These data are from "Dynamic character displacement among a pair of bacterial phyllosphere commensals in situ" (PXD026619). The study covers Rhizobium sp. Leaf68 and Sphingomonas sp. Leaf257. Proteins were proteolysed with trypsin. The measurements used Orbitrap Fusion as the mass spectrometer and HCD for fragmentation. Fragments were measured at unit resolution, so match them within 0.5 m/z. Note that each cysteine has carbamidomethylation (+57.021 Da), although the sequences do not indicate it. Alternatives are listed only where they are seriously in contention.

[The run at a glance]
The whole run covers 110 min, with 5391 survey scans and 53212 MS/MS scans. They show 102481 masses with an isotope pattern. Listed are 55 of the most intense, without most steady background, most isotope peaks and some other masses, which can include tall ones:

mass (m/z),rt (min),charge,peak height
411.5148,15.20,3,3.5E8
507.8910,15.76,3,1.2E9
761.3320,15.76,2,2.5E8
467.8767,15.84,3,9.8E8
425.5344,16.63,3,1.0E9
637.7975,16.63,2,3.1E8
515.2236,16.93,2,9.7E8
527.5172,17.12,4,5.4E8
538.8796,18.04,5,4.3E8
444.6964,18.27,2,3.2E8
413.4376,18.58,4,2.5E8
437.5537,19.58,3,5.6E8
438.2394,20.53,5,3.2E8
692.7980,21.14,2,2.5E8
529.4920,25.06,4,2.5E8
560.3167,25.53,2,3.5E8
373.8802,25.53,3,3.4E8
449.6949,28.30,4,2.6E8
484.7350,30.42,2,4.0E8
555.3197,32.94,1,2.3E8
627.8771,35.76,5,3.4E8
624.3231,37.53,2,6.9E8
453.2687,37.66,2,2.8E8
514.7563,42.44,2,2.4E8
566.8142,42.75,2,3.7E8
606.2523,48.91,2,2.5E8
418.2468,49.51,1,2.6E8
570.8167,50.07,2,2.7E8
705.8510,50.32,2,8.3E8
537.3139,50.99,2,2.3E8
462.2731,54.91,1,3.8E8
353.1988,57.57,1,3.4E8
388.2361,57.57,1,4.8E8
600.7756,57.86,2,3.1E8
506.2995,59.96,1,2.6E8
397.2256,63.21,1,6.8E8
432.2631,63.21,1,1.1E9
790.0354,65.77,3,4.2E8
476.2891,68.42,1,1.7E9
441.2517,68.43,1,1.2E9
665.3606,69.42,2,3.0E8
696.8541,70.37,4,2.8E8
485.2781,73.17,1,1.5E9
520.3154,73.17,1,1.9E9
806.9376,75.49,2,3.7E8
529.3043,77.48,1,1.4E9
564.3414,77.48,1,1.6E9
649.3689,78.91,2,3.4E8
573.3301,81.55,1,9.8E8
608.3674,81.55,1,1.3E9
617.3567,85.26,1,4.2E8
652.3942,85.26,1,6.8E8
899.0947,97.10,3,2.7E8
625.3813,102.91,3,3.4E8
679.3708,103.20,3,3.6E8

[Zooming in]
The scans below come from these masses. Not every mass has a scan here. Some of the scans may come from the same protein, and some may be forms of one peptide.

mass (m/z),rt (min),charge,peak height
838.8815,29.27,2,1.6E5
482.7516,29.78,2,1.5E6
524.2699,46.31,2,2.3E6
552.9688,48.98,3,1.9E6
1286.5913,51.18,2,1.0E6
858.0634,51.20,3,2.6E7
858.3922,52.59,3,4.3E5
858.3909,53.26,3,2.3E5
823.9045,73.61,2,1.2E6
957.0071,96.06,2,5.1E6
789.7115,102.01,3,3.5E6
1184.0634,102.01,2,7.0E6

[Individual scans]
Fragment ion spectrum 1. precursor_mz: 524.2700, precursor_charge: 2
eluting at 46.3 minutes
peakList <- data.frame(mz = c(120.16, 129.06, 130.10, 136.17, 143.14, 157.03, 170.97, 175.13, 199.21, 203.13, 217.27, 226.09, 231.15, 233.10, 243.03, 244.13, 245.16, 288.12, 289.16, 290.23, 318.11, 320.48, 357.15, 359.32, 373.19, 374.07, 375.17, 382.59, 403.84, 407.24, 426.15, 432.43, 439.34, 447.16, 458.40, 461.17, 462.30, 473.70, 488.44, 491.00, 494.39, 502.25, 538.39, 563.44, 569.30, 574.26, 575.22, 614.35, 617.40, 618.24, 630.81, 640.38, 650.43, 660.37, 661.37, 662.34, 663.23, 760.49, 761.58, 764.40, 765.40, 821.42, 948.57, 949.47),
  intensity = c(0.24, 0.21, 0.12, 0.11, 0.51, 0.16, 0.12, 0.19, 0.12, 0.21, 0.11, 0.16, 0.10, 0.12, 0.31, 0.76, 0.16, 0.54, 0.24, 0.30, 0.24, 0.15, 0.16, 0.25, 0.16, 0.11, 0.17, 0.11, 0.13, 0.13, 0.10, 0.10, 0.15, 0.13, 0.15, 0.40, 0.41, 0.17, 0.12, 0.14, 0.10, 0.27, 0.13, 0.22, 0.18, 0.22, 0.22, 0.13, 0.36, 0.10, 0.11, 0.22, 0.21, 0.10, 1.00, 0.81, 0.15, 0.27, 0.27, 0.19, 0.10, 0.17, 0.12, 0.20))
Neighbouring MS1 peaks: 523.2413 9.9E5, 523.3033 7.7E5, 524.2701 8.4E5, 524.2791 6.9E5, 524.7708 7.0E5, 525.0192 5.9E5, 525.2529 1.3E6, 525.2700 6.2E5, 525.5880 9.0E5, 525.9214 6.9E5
Interpreted peaks: y2 = 244.13, y4 = 461.17, y5 = 574.26, y6 = 661.37, y7 = 760.49, y9 = 948.57, b2 = 157.03, b3 = 288.12, y2-H2O = 226.09, b6-H2O = 569.30, a2 or y1-H2O = 129.06
Top hit: VGMVSLGCPK (secure)

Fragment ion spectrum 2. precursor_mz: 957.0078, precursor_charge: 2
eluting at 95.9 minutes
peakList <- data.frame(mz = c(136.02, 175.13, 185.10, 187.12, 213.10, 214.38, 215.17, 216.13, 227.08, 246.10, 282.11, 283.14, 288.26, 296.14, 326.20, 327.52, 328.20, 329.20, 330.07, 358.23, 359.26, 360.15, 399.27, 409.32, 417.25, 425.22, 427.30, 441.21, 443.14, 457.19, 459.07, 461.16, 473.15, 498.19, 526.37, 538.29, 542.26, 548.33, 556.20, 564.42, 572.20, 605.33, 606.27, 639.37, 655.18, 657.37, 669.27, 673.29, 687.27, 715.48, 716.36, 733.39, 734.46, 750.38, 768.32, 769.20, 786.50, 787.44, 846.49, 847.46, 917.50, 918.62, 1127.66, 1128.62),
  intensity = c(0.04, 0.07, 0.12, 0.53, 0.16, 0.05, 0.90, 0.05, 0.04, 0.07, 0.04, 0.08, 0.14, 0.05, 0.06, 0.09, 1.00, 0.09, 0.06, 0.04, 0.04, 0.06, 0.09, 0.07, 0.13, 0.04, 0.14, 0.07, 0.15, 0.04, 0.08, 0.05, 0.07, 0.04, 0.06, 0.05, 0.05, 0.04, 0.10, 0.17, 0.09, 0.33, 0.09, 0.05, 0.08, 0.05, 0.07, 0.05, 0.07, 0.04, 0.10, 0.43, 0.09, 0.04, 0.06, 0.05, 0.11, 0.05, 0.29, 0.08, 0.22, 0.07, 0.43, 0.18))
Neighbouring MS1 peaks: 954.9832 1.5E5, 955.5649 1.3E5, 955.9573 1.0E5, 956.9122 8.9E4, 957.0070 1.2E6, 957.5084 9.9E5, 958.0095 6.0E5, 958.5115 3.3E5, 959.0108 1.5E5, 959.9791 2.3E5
Interpreted peaks: nothing assigned
Top hit: not identified

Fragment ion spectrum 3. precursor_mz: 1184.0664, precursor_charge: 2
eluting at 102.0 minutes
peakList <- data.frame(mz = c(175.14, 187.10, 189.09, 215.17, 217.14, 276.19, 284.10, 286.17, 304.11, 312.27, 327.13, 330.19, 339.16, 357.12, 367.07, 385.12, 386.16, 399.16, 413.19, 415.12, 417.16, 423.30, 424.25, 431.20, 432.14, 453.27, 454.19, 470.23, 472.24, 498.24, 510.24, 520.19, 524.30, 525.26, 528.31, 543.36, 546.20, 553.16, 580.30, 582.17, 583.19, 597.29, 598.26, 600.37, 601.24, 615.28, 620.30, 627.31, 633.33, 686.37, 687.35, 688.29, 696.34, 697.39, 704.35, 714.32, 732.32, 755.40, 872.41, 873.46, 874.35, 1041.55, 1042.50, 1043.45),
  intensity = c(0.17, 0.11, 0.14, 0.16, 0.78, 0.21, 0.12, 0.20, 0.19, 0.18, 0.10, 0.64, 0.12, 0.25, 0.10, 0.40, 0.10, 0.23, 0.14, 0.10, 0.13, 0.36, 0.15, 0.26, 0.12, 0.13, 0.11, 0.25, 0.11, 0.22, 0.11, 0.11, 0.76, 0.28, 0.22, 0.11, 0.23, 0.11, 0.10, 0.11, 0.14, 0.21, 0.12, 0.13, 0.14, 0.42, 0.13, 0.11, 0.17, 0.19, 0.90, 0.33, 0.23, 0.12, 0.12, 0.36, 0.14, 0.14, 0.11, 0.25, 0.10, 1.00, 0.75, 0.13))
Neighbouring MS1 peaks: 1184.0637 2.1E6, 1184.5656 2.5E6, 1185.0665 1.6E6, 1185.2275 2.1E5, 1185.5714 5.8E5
Interpreted peaks: y1 = 175.14, y2 = 276.19, y3 = 423.30, y4 = 524.30, y5 = 687.35, y6 = 873.46, y8 = 1041.55, b2 = 217.14, b3 = 330.19, b4 = 431.20, b5 = 546.20, b6 = 633.33, b7 = 732.32, b3-H2O = 312.27, b4-H2O = 413.19, b5-H2O = 528.31, b6-H2O = 615.28, b7-H2O = 714.32, b9-H2O = 872.41, a2 = 189.09, a7 = 704.35, y4 M+1 = 525.26, y5 M+1 = 688.29, y6 M+1 = 874.35, y8 M+1 = 1042.50
Top hit: SEITDSVSAFSTTPAWYTFTR (secure)

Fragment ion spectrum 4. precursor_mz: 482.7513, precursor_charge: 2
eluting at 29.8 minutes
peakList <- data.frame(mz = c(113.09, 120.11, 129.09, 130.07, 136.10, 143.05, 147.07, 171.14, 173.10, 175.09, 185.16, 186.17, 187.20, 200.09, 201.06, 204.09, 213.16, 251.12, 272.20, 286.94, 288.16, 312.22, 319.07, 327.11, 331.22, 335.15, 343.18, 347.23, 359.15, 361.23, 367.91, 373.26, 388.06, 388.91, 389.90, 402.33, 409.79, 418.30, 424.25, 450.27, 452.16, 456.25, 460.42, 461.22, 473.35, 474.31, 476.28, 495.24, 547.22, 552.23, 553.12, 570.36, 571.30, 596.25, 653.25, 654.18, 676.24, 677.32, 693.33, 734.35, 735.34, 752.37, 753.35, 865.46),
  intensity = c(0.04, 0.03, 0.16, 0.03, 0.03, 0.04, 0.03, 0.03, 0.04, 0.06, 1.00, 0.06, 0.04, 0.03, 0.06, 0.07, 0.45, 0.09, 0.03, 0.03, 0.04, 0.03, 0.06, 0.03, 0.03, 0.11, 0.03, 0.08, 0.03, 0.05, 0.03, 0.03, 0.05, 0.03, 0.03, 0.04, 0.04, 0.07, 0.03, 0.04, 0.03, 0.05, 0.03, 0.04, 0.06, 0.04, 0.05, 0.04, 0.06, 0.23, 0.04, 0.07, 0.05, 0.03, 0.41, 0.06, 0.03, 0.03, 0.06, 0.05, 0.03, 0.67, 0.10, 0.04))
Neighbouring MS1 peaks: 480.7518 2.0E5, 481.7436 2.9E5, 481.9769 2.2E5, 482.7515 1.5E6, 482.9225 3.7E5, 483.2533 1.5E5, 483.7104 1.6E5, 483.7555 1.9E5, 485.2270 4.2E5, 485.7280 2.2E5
Interpreted peaks: y1 = 147.07, y2 = 204.09, y3 = 335.15, y4 = 495.24, y5 = 552.23, y6 = 653.25, y7 = 752.37, y8 = 865.46, b2 = 213.16, b3 = 312.22, y1-H2O = 129.09, y7-H2O = 734.35, a2 = 185.16, y5 M+1 = 553.12, y6 M+1 = 654.18, y7 M+1 = 753.35
Top hit: VIVTGCMGK (secure)

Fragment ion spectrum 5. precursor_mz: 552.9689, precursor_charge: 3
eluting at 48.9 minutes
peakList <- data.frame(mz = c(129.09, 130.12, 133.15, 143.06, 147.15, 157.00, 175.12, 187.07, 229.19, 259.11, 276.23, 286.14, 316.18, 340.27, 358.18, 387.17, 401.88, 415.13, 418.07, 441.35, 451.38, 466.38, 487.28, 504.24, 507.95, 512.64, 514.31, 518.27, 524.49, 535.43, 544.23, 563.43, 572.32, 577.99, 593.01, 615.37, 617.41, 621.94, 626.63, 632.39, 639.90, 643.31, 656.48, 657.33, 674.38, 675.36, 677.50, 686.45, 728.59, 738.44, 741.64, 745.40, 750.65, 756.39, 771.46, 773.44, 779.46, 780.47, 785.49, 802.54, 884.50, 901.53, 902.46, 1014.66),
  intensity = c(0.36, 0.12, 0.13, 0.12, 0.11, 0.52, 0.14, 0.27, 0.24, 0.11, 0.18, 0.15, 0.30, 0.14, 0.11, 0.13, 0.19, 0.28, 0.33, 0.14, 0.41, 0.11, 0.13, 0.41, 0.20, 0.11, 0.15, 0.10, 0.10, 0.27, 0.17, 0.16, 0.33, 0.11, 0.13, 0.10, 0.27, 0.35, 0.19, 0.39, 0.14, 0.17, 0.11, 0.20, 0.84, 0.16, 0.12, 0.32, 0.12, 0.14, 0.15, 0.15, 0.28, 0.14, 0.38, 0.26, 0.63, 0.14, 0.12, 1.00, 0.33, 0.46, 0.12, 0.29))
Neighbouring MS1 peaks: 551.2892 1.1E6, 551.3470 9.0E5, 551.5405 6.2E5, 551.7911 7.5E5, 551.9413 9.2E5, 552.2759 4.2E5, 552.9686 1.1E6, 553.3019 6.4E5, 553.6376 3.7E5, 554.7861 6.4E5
Interpreted peaks: nothing assigned
Top hit: no peptide assigned

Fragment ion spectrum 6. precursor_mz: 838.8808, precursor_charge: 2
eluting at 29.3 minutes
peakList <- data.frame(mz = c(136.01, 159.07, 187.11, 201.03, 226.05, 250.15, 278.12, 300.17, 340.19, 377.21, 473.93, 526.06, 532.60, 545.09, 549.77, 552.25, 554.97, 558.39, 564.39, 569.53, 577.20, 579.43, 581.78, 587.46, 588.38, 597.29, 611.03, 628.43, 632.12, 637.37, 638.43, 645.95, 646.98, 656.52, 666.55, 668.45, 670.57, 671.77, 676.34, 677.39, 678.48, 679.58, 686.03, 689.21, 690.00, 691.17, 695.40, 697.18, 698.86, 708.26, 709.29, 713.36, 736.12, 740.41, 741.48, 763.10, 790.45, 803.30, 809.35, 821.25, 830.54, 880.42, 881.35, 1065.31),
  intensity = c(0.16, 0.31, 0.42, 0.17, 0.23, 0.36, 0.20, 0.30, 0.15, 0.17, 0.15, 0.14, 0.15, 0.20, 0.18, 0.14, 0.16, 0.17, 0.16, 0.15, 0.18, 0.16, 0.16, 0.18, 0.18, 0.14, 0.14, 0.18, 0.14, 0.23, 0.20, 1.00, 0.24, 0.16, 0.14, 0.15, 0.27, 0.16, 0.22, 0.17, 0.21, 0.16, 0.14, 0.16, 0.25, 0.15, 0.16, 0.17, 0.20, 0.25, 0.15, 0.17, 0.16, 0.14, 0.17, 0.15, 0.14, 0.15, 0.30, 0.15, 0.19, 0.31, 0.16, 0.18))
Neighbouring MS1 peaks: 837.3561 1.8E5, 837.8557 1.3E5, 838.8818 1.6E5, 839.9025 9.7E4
Interpreted peaks: y6 = 708.26, y7 = 809.35, y8 = 880.42, y10 = 1065.31, y11(2+) = 597.29, y12(2+) = 645.95, b2 = 187.11, b3 = 300.17, a2 = 159.07, y8 M+1 = 881.35
Top hit: SVLSPQNAATGCDNDK (probable)

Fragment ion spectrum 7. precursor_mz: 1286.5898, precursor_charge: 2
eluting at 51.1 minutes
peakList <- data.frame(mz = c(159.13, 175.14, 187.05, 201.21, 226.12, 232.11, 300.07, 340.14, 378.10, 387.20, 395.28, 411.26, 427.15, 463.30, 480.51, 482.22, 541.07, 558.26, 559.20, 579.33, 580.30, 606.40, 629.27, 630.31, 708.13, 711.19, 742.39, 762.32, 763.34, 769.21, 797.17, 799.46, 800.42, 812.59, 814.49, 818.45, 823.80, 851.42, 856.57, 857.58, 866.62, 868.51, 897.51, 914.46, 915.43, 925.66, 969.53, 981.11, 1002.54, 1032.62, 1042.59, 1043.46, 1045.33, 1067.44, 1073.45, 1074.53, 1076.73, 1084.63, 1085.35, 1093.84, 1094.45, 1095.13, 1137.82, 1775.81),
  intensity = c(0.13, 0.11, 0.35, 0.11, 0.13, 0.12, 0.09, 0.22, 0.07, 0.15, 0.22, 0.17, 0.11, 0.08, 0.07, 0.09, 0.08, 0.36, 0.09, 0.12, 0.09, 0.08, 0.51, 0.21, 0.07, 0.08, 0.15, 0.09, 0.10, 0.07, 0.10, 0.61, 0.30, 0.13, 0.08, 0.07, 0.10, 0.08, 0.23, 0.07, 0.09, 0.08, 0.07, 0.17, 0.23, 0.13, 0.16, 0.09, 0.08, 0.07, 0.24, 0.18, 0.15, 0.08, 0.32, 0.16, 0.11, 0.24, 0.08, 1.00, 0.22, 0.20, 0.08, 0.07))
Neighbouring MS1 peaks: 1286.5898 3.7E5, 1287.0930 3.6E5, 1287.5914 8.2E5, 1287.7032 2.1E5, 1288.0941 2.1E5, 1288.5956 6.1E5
Relative to scan 6, the neutral mass is about 895.42 Da heavier. The peaks in common include that scan's b2 and b3. Moved by the same mass, divided by the ion's charge: that scan's y8 to 1775.81 (y16 here), y12(2+) to 1093.84 (y20(2+) here).
Interpreted peaks: y1 = 175.14, y2 = 232.11, y3 = 395.28, y4 = 558.26, y5 = 629.27, y6 = 742.39, y7 = 799.46, y8 = 914.46, y9 = 1042.59, y16 = 1775.81, y18(2+) = 981.11, y20(2+) = 1093.84, b2 = 187.05, b3 = 300.07, b4 = 387.20, b9 = 868.51, b10 = 969.53, y3-NH3 = 378.10, y8-NH3 = 897.51, y20-H2O(2+) = 1084.63, b9-NH3 = 851.42, a2 = 159.13, y4 M+1 = 559.20, y5 M+1 = 630.31, y7 M+1 = 800.42, y9 M+1 = 1043.46
Top hit: SVLSPQNAATGCDNDKDGIAYYGR (secure)

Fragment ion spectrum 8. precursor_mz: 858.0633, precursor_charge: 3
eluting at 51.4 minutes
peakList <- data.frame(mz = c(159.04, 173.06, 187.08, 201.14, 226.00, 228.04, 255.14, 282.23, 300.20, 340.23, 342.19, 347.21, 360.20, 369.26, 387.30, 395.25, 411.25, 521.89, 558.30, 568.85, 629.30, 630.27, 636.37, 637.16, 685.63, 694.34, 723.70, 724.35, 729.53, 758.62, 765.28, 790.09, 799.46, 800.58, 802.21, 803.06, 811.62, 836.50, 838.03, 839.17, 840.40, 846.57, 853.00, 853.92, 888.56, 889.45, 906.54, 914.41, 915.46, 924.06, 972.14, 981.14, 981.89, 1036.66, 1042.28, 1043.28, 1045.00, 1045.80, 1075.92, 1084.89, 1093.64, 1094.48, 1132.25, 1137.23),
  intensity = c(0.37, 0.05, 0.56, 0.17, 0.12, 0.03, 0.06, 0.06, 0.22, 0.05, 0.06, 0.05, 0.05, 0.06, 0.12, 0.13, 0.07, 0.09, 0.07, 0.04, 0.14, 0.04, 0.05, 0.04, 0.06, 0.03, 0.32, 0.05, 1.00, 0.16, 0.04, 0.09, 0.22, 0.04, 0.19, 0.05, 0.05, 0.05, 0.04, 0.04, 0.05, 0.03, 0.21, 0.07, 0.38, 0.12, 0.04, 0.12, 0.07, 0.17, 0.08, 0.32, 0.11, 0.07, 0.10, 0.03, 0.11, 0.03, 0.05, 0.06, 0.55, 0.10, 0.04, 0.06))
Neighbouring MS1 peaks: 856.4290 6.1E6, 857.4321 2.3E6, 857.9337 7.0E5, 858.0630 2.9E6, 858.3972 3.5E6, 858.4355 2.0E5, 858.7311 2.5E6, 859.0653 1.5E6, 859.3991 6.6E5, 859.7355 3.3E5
Same neutral mass as scan 7, in a different charge state and at about the same time. Recurring here: that scan's b4, y3, y4, y5, y7, y8, y18(2+) and y20(2+).
Interpreted peaks: y3 = 395.25, y4 = 558.30, y5 = 629.30, y7 = 799.46, y8 = 914.41, y9(2+) = 521.89, y11(2+) = 636.37, y14(2+) = 802.21, y15(2+) = 853.00, y16(2+) = 888.56, y17(2+) = 924.06, y18(2+) = 981.14, y19(2+) = 1045.00, y20(2+) = 1093.64, y20(3+) = 729.53, y21(2+) = 1137.23, y21(3+) = 758.62, b2 = 187.08, b3 = 300.20, b4 = 387.30, y6-H2O = 724.35, b3-H2O = 282.23, b4-H2O = 369.26, a2 = 159.04, y5 M+1 = 630.27, y7 M+1 = 800.58, y8 M+1 = 915.46
Top hit: SVLSPQNAATGCDNDKDGIAYYGR (secure)

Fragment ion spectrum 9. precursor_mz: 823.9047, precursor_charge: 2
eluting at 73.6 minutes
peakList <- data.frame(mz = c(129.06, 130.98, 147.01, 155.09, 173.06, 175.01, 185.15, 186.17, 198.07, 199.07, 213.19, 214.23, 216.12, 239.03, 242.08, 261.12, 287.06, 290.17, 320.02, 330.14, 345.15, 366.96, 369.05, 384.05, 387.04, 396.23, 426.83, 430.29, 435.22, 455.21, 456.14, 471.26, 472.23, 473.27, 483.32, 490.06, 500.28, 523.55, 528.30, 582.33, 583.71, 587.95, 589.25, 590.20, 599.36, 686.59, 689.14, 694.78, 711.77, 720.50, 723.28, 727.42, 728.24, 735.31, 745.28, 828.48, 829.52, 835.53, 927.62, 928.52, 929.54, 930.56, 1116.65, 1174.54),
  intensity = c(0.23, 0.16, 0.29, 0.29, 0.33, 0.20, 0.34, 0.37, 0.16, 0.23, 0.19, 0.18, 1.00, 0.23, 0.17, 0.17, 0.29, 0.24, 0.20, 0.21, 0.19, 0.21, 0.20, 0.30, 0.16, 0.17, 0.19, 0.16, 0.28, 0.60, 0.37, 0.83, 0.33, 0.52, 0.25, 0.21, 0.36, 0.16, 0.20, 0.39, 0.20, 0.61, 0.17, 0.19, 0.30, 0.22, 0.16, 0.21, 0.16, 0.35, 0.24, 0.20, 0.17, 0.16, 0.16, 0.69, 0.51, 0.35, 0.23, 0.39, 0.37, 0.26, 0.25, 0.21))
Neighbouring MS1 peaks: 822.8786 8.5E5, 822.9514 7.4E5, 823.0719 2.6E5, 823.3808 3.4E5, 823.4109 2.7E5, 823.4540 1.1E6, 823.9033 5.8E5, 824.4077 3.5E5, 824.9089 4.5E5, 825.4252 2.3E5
Interpreted peaks: y1 = 175.01, y3 = 435.22, y6 = 720.50, y7 = 835.53, y10 = 1174.54, y10(2+) = 587.95, b2 = 216.12, b3 = 287.06, b5 = 473.27, b9 = 927.62, b2-H2O = 198.07, b2-NH3 = 199.07, b4-H2O = 384.05, b5-H2O = 455.21
Top hit: SQADAPEIDGEVFLR (probable)

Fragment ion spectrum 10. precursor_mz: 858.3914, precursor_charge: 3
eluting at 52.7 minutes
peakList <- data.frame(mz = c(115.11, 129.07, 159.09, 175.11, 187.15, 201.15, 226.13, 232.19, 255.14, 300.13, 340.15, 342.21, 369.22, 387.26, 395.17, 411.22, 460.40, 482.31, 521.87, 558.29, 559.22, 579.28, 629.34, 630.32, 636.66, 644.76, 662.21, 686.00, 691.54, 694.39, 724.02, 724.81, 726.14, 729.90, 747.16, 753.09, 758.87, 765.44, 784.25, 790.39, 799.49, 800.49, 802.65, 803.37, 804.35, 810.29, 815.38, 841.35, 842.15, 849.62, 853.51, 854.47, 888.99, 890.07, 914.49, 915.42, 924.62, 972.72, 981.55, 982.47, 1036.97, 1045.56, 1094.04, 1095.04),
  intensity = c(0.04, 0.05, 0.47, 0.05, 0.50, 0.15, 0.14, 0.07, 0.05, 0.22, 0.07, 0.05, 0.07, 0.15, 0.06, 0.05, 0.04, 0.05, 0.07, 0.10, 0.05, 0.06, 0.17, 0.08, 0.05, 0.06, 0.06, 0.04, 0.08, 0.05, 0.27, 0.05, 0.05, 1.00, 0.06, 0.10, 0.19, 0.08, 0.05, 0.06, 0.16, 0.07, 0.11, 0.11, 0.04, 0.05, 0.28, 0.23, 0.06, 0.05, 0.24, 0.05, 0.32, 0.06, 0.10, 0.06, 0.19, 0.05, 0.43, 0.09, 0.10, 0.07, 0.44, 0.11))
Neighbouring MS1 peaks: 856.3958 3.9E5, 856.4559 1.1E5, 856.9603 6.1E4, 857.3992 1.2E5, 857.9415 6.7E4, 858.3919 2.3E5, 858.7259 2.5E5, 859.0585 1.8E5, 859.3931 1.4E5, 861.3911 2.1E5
Relative to scan 8, this peptide measures about 0.98 Da heavier. Shared peaks include scan 8's y8, y9(2+), y14(2+), y16(2+), y18(2+), y20(2+), y20(3+) and y21(3+).
Interpreted peaks: y1 = 175.11, y2 = 232.19, y3 = 395.17, y4 = 558.29, y5 = 629.34, y7 = 799.49, y8 = 914.49, y9(2+) = 521.87, y10(2+) = 579.28, y12(2+) = 694.39, y14(2+) = 802.65, y15(2+) = 853.51, y16(2+) = 888.99, y17(2+) = 924.62, y18(2+) = 981.55, y19(2+) = 1045.56, y20(2+) = 1094.04, y20(3+) = 729.90, y21(3+) = 758.87, b2 = 187.15, b3 = 300.13, b4 = 387.26, y13-H2O(2+) = 765.44, b4-H2O = 369.22, a2 = 159.09, y20-H2O(3+) or y20-NH3(3+) = 724.02, y4 M+1 = 559.22, y5 M+1 = 630.32, y7 M+1 = 800.49
Top hit: SVLSPQNAATGCDN(deam)DKDGIAYYGR (probable)

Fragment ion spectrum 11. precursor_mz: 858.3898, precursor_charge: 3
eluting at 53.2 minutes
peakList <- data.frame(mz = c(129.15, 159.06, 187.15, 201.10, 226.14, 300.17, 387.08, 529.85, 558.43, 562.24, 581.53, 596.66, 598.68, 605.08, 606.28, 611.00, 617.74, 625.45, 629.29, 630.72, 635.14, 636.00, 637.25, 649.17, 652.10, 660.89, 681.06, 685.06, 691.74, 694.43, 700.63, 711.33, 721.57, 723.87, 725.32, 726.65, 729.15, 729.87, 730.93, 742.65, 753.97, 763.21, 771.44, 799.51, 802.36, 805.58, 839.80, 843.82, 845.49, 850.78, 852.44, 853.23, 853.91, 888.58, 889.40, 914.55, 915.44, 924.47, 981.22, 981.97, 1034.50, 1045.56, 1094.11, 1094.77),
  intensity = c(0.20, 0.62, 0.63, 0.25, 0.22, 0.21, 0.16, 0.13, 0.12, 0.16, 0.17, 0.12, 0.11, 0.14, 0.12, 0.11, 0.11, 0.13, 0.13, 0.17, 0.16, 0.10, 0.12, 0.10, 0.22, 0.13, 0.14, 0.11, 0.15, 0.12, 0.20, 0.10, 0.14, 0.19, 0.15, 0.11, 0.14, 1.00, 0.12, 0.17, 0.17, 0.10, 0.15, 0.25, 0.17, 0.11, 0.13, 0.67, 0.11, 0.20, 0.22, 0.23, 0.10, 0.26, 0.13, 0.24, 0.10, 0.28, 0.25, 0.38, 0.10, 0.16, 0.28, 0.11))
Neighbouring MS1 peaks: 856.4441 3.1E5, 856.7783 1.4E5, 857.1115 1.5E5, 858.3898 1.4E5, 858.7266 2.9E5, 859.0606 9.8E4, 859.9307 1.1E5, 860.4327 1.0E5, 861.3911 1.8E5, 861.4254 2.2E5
Same precursor as scan 10. Recurring here: that scan's y5, y7, y8, y12(2+), y17(2+), y19(2+), y20(2+) and y20(3+).
Interpreted peaks: y4 = 558.43, y5 = 629.29, y7 = 799.51, y8 = 914.55, y12(2+) = 694.43, y17(2+) = 924.47, y19(2+) = 1045.56, y20(2+) = 1094.11, y20(3+) = 729.87, b2 = 187.15, a2 = 159.06, y8 M+1 = 915.44
Top hit: SVLSPQNAATGCDN(deam)DKDGIAYYGR (favoured); SVLSPQN(deam)AATGCDNDKDGIAYYGR (outside chance)

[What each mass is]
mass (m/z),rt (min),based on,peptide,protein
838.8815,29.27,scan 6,SVLSPQNAATGCDNDK,Outer membrane protein beta-barrel domain-containing protein (A0ABU5LU79)
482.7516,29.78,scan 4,VIVTGCMGK,rimO
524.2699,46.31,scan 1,VGMVSLGCPK,rimO
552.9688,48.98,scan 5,not assigned,-
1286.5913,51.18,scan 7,SVLSPQNAATGCDNDKDGIAYYGR,Outer membrane protein beta-barrel domain-containing protein (A0ABU5LU79)
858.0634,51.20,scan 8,SVLSPQNAATGCDNDKDGIAYYGR,Outer membrane protein beta-barrel domain-containing protein (A0ABU5LU79)
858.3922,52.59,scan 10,SVLSPQNAATGCDN(deam)DKDGIAYYGR,Outer membrane protein beta-barrel domain-containing protein (A0ABU5LU79)
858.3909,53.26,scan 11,SVLSPQNAATGCDN(deam)DKDGIAYYGR (uncertain),"Outer membrane protein beta-barrel domain-containing protein (A0ABU5LU79), if the peptide is right"
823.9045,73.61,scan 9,SQADAPEIDGEVFLR,rimO
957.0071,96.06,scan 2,not assigned,-
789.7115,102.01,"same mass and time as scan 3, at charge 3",SEITDSVSAFSTTPAWYTFTR,Outer membrane protein beta-barrel domain-containing protein (A0ABU5LU79)
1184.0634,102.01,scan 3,SEITDSVSAFSTTPAWYTFTR,Outer membrane protein beta-barrel domain-containing protein (A0ABU5LU79)

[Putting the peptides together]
- Scans 1, 4 and 9: 3 peptides of Ribosomal protein uS12 methylthiotransferase RimO (rimO, A0ABU5LPF0, Sphingomonas sanguinis). These scans cover residues 11-20, 78-86 and 400-414 of its 446 residues.
- Scans 3, 6, 7, 8 and 10: 3 peptides of Outer membrane protein beta-barrel domain-containing protein (N4G62_15765, A0ABU5LU79, Sphingomonas sanguinis). These scans cover residues 90-113 and 134-154 of its 286 residues. Scan 11 may belong here too.